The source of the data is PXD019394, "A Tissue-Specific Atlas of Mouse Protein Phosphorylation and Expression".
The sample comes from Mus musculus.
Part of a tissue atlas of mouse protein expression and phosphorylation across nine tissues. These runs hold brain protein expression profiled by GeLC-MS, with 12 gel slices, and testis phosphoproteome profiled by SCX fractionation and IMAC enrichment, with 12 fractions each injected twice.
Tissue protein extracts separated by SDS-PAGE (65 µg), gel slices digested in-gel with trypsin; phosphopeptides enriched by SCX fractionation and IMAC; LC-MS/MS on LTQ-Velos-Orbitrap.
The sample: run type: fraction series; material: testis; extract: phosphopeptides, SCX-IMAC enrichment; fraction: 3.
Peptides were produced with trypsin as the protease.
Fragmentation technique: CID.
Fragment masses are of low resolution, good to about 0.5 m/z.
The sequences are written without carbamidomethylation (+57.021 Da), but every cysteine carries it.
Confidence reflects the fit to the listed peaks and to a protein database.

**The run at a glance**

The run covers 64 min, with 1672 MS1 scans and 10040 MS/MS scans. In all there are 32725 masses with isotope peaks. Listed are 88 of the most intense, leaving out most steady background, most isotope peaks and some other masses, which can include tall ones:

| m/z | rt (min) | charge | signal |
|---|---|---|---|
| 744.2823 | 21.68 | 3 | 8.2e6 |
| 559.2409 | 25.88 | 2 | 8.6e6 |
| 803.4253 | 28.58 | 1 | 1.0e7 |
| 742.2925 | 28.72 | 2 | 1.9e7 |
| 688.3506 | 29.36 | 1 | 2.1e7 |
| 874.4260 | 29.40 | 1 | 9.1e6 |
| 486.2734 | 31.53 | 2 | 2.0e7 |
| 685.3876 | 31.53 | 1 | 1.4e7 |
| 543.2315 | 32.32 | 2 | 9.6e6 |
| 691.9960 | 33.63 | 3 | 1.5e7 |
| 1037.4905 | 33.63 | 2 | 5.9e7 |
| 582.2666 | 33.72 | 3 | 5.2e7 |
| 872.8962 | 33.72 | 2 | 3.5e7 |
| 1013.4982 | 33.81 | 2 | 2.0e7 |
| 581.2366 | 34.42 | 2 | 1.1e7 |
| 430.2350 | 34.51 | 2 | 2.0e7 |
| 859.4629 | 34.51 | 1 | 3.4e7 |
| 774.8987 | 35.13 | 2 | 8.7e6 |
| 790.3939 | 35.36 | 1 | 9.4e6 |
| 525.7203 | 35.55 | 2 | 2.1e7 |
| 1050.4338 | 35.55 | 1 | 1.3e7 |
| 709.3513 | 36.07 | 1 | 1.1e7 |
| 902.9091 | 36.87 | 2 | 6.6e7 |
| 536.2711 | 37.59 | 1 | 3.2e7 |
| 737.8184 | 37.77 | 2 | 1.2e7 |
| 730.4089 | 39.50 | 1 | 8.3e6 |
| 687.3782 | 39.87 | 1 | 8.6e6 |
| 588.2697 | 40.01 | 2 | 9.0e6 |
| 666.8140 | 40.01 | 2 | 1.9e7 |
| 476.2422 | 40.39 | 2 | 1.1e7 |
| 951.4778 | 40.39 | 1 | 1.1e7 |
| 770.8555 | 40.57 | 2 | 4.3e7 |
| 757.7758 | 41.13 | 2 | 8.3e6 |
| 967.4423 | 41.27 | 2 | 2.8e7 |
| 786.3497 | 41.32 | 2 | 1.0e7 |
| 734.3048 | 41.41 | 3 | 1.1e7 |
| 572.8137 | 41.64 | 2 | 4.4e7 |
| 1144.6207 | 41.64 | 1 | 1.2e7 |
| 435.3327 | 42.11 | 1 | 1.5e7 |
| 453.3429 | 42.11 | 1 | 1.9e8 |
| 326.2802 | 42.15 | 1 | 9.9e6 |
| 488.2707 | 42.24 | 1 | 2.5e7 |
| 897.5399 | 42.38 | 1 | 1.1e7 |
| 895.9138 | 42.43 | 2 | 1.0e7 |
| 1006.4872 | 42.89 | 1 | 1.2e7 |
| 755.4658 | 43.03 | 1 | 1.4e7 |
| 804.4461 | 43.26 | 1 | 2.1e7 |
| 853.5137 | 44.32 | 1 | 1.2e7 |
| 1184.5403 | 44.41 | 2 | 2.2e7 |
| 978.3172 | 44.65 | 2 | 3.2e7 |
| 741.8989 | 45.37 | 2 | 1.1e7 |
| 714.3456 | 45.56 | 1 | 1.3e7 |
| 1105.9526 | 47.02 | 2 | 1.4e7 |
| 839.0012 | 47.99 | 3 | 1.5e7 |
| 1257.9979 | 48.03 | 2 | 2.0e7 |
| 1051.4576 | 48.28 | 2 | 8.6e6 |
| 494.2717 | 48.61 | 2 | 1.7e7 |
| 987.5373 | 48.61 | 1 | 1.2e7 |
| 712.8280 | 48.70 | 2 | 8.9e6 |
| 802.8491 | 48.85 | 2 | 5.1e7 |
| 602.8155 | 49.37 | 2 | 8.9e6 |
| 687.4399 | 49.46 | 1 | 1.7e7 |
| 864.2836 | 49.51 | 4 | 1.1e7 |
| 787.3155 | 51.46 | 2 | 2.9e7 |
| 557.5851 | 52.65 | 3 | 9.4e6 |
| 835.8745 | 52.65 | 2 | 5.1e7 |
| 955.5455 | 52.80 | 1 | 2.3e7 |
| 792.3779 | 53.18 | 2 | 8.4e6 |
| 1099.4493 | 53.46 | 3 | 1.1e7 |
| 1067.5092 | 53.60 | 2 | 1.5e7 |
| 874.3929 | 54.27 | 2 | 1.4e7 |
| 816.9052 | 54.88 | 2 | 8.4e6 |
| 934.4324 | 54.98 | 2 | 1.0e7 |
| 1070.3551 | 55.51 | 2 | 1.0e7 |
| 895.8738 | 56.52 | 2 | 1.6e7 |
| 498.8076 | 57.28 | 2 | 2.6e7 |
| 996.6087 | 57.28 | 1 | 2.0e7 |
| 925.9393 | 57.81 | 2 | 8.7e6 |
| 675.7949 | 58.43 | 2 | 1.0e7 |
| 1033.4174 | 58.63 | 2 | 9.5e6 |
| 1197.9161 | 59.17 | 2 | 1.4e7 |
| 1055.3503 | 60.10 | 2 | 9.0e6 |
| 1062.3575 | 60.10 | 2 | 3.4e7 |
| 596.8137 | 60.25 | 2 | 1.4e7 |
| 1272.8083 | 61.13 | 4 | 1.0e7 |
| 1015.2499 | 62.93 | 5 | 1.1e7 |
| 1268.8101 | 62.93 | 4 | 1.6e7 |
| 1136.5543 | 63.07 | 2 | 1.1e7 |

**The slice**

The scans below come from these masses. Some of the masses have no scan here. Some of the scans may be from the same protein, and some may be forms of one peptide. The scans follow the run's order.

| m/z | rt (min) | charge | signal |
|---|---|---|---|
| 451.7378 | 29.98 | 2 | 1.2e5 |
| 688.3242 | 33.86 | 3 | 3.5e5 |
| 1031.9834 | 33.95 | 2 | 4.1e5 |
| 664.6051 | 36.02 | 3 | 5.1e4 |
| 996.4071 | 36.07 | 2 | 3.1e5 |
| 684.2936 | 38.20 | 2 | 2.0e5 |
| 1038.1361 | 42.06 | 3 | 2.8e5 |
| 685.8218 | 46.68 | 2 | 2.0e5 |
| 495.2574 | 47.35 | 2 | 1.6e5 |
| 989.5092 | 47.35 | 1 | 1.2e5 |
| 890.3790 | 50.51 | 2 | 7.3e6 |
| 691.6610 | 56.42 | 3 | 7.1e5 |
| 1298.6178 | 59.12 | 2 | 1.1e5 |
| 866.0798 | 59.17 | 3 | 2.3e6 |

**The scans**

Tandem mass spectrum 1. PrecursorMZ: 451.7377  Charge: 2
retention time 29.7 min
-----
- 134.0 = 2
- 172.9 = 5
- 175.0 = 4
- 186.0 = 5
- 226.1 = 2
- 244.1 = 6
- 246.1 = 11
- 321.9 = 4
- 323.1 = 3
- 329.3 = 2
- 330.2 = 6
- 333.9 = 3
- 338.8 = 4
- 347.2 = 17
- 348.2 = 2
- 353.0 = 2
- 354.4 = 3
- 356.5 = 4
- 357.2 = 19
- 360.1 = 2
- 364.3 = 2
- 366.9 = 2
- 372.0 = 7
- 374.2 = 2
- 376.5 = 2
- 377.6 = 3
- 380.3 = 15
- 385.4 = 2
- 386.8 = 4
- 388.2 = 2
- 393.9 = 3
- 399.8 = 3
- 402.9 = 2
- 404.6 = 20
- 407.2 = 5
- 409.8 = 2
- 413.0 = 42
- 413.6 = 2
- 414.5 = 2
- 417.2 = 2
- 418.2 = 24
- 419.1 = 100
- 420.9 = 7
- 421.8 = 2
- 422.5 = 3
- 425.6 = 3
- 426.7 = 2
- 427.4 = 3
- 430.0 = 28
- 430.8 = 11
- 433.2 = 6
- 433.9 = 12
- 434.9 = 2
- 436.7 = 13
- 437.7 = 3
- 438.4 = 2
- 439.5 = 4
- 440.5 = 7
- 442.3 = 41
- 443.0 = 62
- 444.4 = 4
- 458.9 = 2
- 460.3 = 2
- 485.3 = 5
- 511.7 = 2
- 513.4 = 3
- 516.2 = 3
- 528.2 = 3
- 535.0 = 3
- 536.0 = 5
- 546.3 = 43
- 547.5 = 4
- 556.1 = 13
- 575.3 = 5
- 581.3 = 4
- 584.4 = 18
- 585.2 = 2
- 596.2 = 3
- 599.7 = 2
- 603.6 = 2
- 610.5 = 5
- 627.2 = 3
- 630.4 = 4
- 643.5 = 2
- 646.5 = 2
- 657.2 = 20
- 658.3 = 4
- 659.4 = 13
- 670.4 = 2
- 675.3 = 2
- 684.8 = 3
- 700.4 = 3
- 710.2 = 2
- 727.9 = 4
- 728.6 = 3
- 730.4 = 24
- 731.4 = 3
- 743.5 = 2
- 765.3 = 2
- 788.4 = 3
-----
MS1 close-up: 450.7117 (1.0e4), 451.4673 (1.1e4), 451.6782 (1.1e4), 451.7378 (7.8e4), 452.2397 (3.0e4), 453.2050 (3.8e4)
Fragment ions: y1 +R at 175.0 | y2 +A at 246.1 | y3 +T at 347.2 | y4 +A at 418.2 | y5 +Q at 546.3 | y6 +I at 659.4 | y7 +A at 730.4 | b2 +[Carbamyl]-EA at 244.1 | b3 +I at 357.2 | b4 +Q at 485.3 | b5 +A at 556.1 | b6 +T at 657.2 | b2-H2O at 226.1 | prec-H2O^2 at 443.0 | b6 iso1 at 658.3 | y7 iso1 at 731.4
Best hit: [Carbamyl]-EAIQATAR
Reliability: 90%
Protein: Aspartyl aminopeptidase (Dnpep, Q9Z2W0)

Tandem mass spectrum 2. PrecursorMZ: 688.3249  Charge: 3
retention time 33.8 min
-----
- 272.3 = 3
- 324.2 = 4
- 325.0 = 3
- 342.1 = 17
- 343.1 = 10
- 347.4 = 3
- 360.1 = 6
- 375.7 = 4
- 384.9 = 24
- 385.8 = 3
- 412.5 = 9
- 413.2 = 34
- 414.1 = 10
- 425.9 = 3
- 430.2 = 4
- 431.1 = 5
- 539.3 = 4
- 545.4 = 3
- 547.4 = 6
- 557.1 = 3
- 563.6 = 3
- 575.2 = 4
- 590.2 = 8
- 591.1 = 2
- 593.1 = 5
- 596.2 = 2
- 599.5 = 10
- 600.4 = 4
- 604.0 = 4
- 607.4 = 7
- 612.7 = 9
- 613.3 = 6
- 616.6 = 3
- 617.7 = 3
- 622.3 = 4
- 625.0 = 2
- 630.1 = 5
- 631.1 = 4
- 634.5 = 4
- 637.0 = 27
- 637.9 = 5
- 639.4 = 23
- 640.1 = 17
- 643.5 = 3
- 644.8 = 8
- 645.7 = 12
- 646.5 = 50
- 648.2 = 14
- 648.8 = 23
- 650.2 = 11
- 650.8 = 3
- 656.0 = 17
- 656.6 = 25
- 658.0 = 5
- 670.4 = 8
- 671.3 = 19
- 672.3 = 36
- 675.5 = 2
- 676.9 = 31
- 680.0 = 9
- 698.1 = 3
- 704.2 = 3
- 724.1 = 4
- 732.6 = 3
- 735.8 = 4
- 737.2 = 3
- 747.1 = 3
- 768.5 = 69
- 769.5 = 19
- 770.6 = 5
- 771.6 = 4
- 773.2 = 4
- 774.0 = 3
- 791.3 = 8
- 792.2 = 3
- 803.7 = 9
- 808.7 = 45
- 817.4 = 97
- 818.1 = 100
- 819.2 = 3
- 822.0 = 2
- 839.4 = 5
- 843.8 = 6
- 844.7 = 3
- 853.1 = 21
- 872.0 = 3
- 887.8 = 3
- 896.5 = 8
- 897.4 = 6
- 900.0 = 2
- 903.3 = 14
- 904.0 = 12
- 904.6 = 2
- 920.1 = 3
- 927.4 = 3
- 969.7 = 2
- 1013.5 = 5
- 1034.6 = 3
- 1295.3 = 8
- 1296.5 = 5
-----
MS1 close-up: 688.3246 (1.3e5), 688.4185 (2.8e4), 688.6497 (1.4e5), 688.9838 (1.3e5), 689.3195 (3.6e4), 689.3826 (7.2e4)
Fragment ions: y2 +PR at 272.3 | y6 at 671.3 | y7 +P at 768.5 | y7^2 at 384.9 | y8 +A at 839.4 | y13^2 at 637.0 | b6 at 593.1 | b8 +PT at 791.3 | b13^2 at 612.7 | b6-H2O at 575.2 | b7-H2O at 672.3 | b8-H2O at 773.2 | b14-H3PO4^2 at 599.5 | b14-H2O^2 at 639.4 | b14^2 or b15-H3PO4^2 at 648.2 | prec-H3PO4^3 at 656.0 | y7 iso1 at 769.5 | b8 iso1 at 792.2
Best hit: GPSPSS[Phospho]PTPPPAAAPAEQAPR
Reliability: 75%
Could also be: GPS[Phospho]PSSPTPPPAAAPAEQAPR - 20%
These differ only in where the modification sits.
Protein: Glucocorticoid-induced transcript 1 protein (Glcci1, Q8K3I9)

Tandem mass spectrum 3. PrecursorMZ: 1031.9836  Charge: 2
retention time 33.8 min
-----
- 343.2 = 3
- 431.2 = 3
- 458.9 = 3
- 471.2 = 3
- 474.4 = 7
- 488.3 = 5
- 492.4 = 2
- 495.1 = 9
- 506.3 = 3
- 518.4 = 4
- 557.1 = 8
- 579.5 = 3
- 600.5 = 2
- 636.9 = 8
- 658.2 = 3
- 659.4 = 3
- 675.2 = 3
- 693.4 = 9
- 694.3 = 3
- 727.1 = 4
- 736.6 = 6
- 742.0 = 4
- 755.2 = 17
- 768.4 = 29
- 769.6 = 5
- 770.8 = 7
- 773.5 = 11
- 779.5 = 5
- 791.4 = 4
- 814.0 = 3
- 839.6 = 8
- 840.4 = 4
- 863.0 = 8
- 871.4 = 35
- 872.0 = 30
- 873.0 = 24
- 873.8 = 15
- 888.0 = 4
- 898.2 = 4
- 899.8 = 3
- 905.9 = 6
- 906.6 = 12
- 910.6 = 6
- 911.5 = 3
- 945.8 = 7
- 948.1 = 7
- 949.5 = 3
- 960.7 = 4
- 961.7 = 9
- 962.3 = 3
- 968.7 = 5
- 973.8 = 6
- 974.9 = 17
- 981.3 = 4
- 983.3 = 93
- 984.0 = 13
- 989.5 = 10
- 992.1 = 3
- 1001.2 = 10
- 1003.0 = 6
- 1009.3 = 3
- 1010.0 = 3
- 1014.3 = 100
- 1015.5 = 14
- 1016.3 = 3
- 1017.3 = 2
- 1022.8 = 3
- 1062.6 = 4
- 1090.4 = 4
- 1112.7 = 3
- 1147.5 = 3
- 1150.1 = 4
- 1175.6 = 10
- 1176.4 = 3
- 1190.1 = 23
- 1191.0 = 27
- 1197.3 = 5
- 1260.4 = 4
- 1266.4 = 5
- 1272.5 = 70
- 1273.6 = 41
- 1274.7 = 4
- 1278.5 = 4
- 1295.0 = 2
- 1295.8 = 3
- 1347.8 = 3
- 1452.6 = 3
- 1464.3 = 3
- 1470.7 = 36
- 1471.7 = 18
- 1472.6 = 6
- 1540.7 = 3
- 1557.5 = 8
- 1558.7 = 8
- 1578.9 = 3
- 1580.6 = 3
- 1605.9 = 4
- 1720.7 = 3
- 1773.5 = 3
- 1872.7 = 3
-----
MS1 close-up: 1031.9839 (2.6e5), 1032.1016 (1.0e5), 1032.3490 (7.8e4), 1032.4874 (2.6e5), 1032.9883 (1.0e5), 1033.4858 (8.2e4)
Fragment ions: y3 +APR at 343.2 | y4 +Q at 471.2 | y7 +PAE at 768.4 | y8 +A at 839.6 | y12 at 1175.6 | y13 +P at 1272.5 | y13^2 at 636.9 | y15 +PT at 1470.7 | y16^2 +S at 779.5 | y18^2 +PS at 871.4 | b5 at 506.3 | b8 +SPT at 791.4 | b18 at 1720.7 | y15-H2O at 1452.6 | y16-NH3 at 1540.7 | b6-H3PO4 at 495.1 | b8-H3PO4 at 693.4 | b8-H2O at 773.5 | prec-H3PO4^2 at 983.3 | b8-H3PO4 iso1 at 694.3 | y8 iso1 at 840.4 | y13 iso1 at 1273.6 | y15 iso1 at 1471.7
Best hit: GPS[Phospho]PSSPTPPPAAAPAEQAPR
Reliability: 80%
Could also be: GPSPS[Phospho]SPTPPPAAAPAEQAPR - 10%
These differ only in where the modification sits.
Protein: Glucocorticoid-induced transcript 1 protein (Glcci1, Q8K3I9)

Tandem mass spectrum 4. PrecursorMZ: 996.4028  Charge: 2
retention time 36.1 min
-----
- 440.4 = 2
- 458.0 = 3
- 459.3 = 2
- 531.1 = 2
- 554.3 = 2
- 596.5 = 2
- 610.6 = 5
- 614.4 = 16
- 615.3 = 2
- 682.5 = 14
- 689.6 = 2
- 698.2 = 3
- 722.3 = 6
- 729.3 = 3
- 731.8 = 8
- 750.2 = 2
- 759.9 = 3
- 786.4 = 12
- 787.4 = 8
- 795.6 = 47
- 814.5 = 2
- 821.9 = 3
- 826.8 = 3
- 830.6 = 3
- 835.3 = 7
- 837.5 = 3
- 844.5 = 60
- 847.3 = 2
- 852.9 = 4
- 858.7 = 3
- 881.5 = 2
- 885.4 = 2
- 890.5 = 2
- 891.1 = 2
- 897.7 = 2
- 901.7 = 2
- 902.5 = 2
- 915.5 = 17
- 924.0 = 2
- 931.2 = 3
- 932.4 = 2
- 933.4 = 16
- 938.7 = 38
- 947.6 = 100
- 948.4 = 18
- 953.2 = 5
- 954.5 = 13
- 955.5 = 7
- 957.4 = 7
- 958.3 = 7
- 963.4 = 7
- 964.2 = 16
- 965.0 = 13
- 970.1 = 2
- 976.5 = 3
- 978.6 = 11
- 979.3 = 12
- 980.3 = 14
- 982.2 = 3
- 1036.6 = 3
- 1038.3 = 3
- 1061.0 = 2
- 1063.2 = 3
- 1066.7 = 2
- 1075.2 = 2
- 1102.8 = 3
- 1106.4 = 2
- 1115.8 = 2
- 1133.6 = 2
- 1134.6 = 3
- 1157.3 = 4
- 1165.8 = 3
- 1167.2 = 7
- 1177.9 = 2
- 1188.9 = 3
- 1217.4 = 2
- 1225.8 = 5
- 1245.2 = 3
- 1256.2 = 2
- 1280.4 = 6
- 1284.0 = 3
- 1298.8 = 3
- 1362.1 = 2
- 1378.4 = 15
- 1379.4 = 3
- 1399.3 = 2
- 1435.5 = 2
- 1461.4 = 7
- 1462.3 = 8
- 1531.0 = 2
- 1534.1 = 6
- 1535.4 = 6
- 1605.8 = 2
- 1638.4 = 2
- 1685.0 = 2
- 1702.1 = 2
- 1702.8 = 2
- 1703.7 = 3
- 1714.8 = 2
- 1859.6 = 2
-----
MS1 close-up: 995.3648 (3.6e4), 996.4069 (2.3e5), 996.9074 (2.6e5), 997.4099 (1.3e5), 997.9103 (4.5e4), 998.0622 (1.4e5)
Fragment ions: y6 at 614.4 | y15^2 at 844.5 | b4 at 531.1 | b11 at 1378.4 | b12 +G at 1435.5 | y4-H2O at 440.4 | y9-H2O at 979.3 | y9-NH3 at 980.3 | y10-H3PO4 at 1036.6 | y13-H3PO4^2 at 682.5 | b11-H3PO4 at 1280.4 | y15-H3PO4^2 or y14^2 at 795.6 | prec-H3PO4^2 at 947.6 | y6 iso1 at 615.3 | b11 iso1 at 1379.4
Best hit: [Acetyl]-M[Oxidation]DPEPTEHS[Phospho]TDGVSVPR
Reliability: 90%
Could also be: [Acetyl]-M[Oxidation]DPEPTEHST[Phospho]DGVSVPR - 5%
These differ only in where the modification sits.
Protein: Isoform 2 of Amino acid transporter heavy chain SLC3A2 (Slc3a2, P10852-2)

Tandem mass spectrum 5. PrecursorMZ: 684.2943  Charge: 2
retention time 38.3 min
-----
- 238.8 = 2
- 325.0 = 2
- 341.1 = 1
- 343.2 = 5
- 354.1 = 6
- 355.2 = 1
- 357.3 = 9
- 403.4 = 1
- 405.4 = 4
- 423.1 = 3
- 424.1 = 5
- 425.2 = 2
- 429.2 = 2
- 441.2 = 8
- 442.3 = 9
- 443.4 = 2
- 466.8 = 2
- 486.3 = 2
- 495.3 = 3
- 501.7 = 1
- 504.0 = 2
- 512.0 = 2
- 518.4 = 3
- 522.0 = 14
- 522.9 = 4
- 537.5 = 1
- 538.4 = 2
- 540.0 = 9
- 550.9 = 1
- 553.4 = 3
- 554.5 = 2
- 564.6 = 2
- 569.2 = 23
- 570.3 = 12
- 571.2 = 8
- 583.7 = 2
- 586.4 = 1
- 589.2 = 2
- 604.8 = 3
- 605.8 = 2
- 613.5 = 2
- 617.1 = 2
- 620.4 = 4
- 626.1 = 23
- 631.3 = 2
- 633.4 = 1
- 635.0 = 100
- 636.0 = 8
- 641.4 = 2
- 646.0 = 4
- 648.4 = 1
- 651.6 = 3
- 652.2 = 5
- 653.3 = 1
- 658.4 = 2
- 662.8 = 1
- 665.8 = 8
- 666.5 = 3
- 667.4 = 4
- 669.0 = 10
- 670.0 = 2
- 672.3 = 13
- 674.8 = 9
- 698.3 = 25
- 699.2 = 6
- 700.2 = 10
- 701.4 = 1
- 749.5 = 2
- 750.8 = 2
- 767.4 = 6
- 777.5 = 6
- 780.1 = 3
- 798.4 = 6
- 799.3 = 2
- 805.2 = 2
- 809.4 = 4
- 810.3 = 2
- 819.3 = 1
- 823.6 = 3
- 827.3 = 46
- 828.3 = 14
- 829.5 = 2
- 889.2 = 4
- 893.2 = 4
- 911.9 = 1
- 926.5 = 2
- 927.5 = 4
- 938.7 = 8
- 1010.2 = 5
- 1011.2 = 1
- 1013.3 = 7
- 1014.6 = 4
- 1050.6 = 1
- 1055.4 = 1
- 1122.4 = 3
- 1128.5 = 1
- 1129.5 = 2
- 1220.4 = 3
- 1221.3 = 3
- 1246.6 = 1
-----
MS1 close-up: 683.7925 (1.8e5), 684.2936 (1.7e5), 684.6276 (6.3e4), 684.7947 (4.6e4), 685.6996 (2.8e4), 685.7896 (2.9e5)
Fragment ions: y3 +PLK at 357.3 | y5 +PD at 569.2 | y6 +E at 698.3 | y7 +E at 827.3 | y9 +SV at 1013.3 | b3 +S[Phospho]AD at 354.1 | b4 +S at 441.2 | b5 +V at 540.0 | b6 +E at 669.0 | b7 +E at 798.4 | b9 +PD at 1010.2 | b11 +PL at 1220.4 | y7-H2O at 809.4 | b4-H3PO4 at 343.2 | b4-H2O at 423.1 | b5-H3PO4 at 442.3 | b5-H2O at 522.0 | b7-H3PO4 at 700.2 | b7-H2O at 780.1 | b11-H3PO4 at 1122.4 | prec-H3PO4^2 at 635.0 | prec-H2O^2 at 674.8 | b3 iso1 at 355.2 | b5-H3PO4 iso1 at 443.4 | b5-H2O iso1 at 522.9 | y5 iso1 at 570.3 | b6 iso1 at 670.0 | y6 iso1 at 699.2 | b7 iso1 at 799.3 | y7 iso1 at 828.3 | b9 iso1 at 1011.2
Best hit: S[Phospho]ADSVEEPDPLK with an M+1 precursor
Reliability: 99%
Protein: Junctional cadherin 5-associated protein (Jcad, Q5DTX6)

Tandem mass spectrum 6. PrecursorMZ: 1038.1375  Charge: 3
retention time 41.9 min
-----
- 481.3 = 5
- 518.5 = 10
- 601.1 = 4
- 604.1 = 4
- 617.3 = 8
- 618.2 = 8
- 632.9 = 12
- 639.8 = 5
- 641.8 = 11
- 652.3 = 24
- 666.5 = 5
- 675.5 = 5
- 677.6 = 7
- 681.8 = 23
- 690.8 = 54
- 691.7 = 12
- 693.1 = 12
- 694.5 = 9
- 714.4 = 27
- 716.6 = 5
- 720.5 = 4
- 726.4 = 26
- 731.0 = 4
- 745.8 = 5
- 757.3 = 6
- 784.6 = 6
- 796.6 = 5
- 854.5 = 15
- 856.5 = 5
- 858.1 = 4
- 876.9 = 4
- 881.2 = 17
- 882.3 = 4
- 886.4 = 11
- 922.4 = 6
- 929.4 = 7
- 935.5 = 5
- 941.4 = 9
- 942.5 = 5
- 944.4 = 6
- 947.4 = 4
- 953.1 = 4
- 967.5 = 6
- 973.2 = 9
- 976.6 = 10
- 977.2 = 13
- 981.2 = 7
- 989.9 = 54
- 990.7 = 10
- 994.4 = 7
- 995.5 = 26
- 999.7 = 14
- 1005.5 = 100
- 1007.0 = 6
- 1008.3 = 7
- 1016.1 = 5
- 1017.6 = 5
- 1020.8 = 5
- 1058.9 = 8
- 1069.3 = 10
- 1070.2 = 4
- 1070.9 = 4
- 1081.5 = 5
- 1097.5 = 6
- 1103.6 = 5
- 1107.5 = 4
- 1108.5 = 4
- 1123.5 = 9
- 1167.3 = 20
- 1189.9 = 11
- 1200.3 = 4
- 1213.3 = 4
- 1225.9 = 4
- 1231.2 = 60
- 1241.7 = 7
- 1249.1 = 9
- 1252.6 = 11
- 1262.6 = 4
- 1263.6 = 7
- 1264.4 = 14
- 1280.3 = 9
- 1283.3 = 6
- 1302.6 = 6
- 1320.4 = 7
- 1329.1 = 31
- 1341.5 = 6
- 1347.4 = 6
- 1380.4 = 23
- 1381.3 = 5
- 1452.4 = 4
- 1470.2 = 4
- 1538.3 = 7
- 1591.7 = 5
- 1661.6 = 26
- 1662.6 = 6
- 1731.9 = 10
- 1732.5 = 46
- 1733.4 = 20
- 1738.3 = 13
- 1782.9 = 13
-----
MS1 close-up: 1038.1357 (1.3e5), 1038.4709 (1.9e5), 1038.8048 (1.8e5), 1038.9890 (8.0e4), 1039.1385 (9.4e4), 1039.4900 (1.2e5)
Fragment ions: y5 at 617.3 | y6 +P at 714.4 | y7 +S[Phospho] at 881.2 | y11 at 1283.3 | y12 +P at 1380.4 | y12^2 at 690.8 | y13^2 +A at 726.4 | y16^2 +DDA at 876.9 | y22^2 at 1167.3 | y23^2 +K at 1231.2 | y25^2 +PV at 1329.1 | y25^3 at 886.4 | b6 at 652.3 | b9 +KPV at 976.6 | b16 at 1661.6 | b17 +A at 1732.5 | b26^2 at 1341.5 | y8-H3PO4 at 854.5 | y9-H3PO4 at 941.4 | y12-H3PO4^2 at 641.8 | b25-H3PO4^2 at 1249.1 | y20^2 or y21-H3PO4^2 at 1069.3 | y24^2 or y25-H3PO4^2 at 1280.3 | prec-H3PO4^3 at 1005.5 | y7 iso1 at 882.3 | y12 iso1 at 1381.3 | b16 iso1 at 1662.6 | b17 iso1 at 1733.4
Best hit: [Gln->pyro-Glu]-QSEQPVKPVGPVMDDAAPEDSAS[Phospho]PVSQQR
Reliability: 95%
Protein: TP53-binding protein 1 (Tp53bp1, P70399)

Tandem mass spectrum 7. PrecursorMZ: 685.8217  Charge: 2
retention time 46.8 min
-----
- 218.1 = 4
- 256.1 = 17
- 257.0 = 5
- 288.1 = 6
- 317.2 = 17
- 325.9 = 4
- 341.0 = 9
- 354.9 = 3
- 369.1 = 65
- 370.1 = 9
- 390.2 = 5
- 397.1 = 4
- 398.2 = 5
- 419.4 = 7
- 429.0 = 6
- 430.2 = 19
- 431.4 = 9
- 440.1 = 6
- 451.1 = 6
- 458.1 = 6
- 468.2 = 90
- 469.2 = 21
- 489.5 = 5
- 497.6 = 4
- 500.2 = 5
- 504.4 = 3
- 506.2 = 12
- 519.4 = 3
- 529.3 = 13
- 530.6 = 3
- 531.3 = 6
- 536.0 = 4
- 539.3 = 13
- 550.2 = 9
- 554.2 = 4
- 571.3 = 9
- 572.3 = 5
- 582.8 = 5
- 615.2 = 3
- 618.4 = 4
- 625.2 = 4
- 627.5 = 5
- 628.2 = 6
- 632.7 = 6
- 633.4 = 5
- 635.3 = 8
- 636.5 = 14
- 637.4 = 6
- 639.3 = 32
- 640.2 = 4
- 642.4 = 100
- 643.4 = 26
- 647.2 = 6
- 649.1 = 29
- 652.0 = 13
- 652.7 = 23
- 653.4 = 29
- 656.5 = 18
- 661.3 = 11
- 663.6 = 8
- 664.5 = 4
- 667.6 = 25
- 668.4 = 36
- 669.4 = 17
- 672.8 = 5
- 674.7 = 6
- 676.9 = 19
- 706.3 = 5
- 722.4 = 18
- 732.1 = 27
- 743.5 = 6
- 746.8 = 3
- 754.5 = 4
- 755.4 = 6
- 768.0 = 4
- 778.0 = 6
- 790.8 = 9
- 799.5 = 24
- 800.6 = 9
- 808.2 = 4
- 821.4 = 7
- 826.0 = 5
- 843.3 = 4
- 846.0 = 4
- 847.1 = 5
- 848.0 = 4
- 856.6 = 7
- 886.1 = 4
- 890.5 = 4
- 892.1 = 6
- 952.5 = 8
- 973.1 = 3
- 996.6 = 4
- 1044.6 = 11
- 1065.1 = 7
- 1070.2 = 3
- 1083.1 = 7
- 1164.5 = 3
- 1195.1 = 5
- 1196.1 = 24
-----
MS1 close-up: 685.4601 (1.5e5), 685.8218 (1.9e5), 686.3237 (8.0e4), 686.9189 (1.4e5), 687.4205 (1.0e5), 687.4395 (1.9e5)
Fragment ions: y2 +IR at 288.1 | y4 +SM at 506.2 | y5 +E at 635.3 | y6 +S at 722.4 | y11 at 1164.5 | b5 at 550.2 | b6 +V at 649.1 | b8-H2O at 847.1 | a4 at 451.1 | prec-H2O^2 at 676.9
Best hit: [Carbamyl]-YASNAVSESMIR
Reliability: 40%
Protein: Aspartyl aminopeptidase (Dnpep, Q9Z2W0), if the peptide is right

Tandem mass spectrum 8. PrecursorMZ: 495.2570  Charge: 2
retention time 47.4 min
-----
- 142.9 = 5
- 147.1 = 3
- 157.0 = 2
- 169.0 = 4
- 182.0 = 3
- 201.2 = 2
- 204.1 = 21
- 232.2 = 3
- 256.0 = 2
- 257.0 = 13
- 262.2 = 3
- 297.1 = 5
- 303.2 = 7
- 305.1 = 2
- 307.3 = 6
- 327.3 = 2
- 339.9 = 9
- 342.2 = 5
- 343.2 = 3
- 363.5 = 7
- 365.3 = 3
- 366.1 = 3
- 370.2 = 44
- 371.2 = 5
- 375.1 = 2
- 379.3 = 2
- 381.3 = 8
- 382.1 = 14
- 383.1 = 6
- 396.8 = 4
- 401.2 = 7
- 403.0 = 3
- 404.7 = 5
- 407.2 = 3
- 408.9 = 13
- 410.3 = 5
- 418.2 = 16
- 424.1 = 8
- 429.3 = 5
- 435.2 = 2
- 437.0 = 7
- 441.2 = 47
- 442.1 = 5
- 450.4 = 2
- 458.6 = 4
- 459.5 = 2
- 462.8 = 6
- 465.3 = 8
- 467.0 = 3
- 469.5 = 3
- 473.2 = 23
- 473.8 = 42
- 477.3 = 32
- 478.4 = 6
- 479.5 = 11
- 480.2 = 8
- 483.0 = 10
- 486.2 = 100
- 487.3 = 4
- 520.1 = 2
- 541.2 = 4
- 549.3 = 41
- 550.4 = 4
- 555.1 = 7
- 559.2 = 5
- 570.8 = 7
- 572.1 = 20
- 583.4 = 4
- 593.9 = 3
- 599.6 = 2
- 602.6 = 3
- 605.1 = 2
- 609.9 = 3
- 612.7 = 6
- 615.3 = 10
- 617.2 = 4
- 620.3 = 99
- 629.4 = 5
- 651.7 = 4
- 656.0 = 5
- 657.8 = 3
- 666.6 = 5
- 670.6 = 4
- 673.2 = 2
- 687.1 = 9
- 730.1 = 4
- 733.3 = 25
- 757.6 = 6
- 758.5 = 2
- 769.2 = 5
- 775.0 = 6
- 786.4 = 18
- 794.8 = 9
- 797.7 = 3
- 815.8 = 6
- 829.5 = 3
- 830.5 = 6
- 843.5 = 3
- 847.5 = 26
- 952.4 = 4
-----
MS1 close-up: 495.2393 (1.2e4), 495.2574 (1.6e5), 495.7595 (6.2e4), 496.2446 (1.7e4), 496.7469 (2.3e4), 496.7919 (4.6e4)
Fragment ions: y1 +K at 147.1 | y2 +G at 204.1 | y3 +V at 303.2 | y4 +D at 418.2 | y5 +M at 549.3 | y6 +A at 620.3 | y7 +L at 733.3 | y8 +N at 847.5 | b2 +[Carbamyl]-VN at 257.0 | b3 +L at 370.2 | b4 +A at 441.2 | b7 +MDV at 786.4 | y4-NH3 at 401.2 | y8-H2O at 829.5 | a3 at 342.2 | prec-H2O^2 at 486.2 | b3 iso1 at 371.2 | b4 iso1 at 442.1 | y5 iso1 at 550.4
Best hit: [Carbamyl]-VNLAMDVGK
Reliability: 90%
Protein: Pyruvate kinase PKM (Pkm, P52480)

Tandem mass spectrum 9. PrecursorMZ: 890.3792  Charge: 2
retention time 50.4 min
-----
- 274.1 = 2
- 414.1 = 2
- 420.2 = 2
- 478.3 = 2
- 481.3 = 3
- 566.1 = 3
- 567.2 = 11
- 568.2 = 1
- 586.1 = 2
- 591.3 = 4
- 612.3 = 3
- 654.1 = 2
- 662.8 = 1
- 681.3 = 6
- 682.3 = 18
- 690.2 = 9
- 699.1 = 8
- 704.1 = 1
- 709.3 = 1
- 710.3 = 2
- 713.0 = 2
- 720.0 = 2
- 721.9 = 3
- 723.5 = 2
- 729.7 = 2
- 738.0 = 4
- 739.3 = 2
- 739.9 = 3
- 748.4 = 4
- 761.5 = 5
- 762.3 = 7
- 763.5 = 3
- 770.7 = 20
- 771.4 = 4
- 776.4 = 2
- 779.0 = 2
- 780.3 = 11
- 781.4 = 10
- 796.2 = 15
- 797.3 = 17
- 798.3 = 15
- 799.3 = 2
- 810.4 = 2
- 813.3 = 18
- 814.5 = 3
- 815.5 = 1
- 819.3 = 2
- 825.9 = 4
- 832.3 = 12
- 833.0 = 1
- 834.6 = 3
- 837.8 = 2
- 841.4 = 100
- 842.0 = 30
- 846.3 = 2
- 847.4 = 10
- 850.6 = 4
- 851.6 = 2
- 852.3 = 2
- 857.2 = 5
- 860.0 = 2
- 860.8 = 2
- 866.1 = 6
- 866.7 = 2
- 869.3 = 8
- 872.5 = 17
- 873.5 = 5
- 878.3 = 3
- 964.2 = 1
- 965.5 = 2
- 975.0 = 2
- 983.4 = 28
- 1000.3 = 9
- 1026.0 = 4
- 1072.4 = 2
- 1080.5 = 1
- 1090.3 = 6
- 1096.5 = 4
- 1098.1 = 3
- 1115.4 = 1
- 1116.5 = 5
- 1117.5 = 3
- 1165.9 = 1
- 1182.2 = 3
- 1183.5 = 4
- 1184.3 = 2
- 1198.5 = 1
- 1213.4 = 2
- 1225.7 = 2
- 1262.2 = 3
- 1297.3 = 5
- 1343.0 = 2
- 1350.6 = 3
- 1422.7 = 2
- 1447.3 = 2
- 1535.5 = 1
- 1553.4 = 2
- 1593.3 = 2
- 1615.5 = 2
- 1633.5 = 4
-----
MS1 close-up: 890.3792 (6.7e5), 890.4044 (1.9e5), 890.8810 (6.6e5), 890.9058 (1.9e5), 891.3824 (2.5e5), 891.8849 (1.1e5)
Fragment ions: y4 at 420.2 | y5 +F at 567.2 | y6 +D at 682.3 | y7 +M at 813.3 | y9 +VA at 983.4 | y10 +L at 1096.5 | y11 +S at 1183.5 | b7 at 797.3 | b15 at 1633.5 | y7-NH3 at 796.2 | y9-H2O at 965.5 | y14-H3PO4^2 at 748.4 | b6-H3PO4 at 586.1 | b7-NH3 at 780.3 | b8-H2O at 878.3 | b9-H3PO4 at 869.3 | b11-H3PO4 at 1115.4 | prec-H3PO4^2 at 841.4 | y5 iso1 at 568.2 | y7 iso1 at 814.5
Best hit: SVS[Phospho]ENSLVAMDFSGEK
Reliability: 70%
Could also be: S[Phospho]VSENSLVAMDFSGEK - 25%
These differ only in where the modification sits.
Protein: Growth factor receptor-bound protein 14 (Grb14, Q9JLM9)

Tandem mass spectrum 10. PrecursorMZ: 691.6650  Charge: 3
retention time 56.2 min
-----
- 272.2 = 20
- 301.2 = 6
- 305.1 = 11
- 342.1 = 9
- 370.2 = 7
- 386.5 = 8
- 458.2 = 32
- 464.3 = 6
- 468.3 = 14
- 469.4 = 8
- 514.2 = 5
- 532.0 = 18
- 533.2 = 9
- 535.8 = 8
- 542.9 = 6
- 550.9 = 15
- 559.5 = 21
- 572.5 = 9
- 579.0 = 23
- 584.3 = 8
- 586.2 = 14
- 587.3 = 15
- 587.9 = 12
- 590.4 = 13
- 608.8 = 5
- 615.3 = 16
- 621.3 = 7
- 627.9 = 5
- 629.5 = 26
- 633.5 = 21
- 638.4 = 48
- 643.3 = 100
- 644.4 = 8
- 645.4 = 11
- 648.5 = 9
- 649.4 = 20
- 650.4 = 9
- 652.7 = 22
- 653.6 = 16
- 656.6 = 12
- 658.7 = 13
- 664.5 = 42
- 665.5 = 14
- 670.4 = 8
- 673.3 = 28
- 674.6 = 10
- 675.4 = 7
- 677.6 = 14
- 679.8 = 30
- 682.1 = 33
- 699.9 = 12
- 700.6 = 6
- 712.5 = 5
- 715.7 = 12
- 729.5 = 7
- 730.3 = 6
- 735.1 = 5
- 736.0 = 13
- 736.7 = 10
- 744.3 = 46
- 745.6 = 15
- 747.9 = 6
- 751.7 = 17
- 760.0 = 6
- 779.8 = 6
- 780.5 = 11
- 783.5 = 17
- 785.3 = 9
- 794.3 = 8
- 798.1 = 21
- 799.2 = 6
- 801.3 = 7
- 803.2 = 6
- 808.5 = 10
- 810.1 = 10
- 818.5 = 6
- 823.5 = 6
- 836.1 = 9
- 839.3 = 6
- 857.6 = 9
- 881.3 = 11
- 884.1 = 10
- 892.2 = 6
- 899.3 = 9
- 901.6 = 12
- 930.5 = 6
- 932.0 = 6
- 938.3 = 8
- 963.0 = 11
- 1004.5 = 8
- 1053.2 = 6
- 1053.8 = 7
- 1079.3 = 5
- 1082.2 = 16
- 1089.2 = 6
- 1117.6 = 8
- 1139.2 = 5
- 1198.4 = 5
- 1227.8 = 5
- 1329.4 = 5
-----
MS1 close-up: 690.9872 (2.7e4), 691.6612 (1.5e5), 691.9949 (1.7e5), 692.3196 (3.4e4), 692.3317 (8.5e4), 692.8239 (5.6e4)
Fragment ions: y2 +PR at 272.2 | y3 +W at 458.2 | y4 +Q at 586.2 | y5 +G at 643.3 | y6 +T at 744.3 | y9 +PYL at 1117.6 | y9^2 at 559.5 | y10^2 +G at 587.9 | y11^2 +T at 638.4 | b5 at 584.3 | b8 +TIT at 899.3 | b11^2 +GPY at 608.8 | b12 +L at 1329.4 | b15^2 +TGQ at 808.5 | b16^2 +W at 901.6 | y11-H2O^2 at 629.5 | b6-H3PO4 at 587.3 | b8-H3PO4 at 801.3 | b8-H2O at 881.3 | b9-H2O at 938.3 | y5 iso1 at 644.4
Best hit: TS[Phospho]SLDTITGPYLTGQWPR
Reliability: 50%
Could also be: TSS[Phospho]LDTITGPYLTGQWPR - 40%; T[Phospho]SSLDTITGPYLTGQWPR - 5%
These differ only in where the modification sits.
Protein: Glucocorticoid-induced transcript 1 protein (Glcci1, Q8K3I9)

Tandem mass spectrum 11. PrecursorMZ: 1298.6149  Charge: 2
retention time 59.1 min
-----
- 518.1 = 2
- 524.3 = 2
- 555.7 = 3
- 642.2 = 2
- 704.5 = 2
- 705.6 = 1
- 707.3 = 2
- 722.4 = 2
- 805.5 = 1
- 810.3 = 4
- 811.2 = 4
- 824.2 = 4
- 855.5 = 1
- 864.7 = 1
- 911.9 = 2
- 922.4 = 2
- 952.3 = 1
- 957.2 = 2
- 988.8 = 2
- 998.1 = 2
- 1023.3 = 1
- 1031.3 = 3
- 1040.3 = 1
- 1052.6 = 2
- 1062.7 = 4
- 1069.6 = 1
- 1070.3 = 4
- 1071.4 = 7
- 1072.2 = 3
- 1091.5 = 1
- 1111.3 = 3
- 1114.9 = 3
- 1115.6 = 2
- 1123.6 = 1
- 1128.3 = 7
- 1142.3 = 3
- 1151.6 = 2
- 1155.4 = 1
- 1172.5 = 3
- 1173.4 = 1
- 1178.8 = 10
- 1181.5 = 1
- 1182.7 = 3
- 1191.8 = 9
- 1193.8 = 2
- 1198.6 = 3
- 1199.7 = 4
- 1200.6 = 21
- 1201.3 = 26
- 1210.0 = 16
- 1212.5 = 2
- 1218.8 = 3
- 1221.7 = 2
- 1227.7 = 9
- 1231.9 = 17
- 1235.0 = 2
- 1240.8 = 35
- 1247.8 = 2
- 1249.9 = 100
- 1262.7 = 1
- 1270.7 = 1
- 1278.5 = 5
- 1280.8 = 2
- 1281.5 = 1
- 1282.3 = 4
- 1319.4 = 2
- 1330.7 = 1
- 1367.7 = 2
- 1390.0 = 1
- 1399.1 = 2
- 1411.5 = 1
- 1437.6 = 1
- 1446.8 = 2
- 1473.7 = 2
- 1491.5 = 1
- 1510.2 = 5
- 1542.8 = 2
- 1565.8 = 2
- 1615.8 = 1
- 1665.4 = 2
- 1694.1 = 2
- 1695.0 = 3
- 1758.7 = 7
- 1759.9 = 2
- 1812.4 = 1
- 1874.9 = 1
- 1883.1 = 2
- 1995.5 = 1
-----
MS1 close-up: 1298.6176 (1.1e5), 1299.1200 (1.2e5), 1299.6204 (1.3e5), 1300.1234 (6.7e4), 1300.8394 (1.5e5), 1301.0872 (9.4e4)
Fragment ions: y4 at 524.3 | y6 +PT at 722.4 | y8 +KT[Phospho] at 1031.3 | y17^2 at 998.1 | y19^2 +LF at 1128.3 | b7 at 810.3 | b10 +FIQ at 1198.6 | b9-H2O at 1052.6 | b11-NH3 at 1278.5 | prec-H3PO4^2 at 1249.9
Best hit: [Gln->pyro-Glu]-QTELFAHFIQPAAQKT[Phospho]PTS[Phospho]PLK
Reliability: 90%
Protein: SWI/SNF-related matrix-associated actin-dependent regulator of chromatin subfamily A member 5 (Smarca5, Q91ZW3)

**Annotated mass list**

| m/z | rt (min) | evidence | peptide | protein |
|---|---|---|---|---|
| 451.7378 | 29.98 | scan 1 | [Carbamyl]-EAIQATAR | Dnpep |
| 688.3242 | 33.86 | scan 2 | GPSPSS[Phospho]PTPPPAAAPAEQAPR (site uncertain) | Glcci1 |
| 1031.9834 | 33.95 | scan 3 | GPS[Phospho]PSSPTPPPAAAPAEQAPR (site uncertain) | Glcci1 |
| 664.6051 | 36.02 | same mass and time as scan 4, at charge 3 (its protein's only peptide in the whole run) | [Acetyl]-M[Oxidation]DPEPTEHS[Phospho]TDGVSVPR (site uncertain) | Slc3a2 (rests on one peptide) |
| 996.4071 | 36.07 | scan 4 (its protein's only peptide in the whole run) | [Acetyl]-M[Oxidation]DPEPTEHS[Phospho]TDGVSVPR (site uncertain) | Slc3a2 (rests on one peptide) |
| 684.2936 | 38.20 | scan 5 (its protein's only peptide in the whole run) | S[Phospho]ADSVEEPDPLK with an M+1 precursor | Jcad (rests on one peptide) |
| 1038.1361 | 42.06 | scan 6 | [Gln->pyro-Glu]-QSEQPVKPVGPVMDDAAPEDSAS[Phospho]PVSQQR | Tp53bp1 |
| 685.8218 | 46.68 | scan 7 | [Carbamyl]-YASNAVSESMIR (only a guess) | Dnpep, if the peptide is right |
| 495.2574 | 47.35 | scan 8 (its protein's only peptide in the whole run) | [Carbamyl]-VNLAMDVGK | Pkm (rests on one peptide) |
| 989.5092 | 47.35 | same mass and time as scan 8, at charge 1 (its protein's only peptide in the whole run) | [Carbamyl]-VNLAMDVGK | Pkm (rests on one peptide) |
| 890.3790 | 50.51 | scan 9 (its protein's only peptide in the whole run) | SVS[Phospho]ENSLVAMDFSGEK (site uncertain) | Grb14 (rests on one peptide) |
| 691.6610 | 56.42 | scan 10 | TS[Phospho]SLDTITGPYLTGQWPR (site uncertain) | Glcci1 |
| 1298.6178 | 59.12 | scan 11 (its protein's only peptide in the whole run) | [Gln->pyro-Glu]-QTELFAHFIQPAAQKT[Phospho]PTS[Phospho]PLK | Smarca5 (rests on one peptide) |
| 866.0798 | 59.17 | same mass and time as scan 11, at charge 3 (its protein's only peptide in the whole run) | [Gln->pyro-Glu]-QTELFAHFIQPAAQKT[Phospho]PTS[Phospho]PLK | Smarca5 (rests on one peptide) |

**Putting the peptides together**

- Scans 2, 3 and 10: 2 peptides of Glucocorticoid-induced transcript 1 protein (Glcci1, Q8K3I9). These scans cover residues 94-114 and 161-178 of its 537 residues.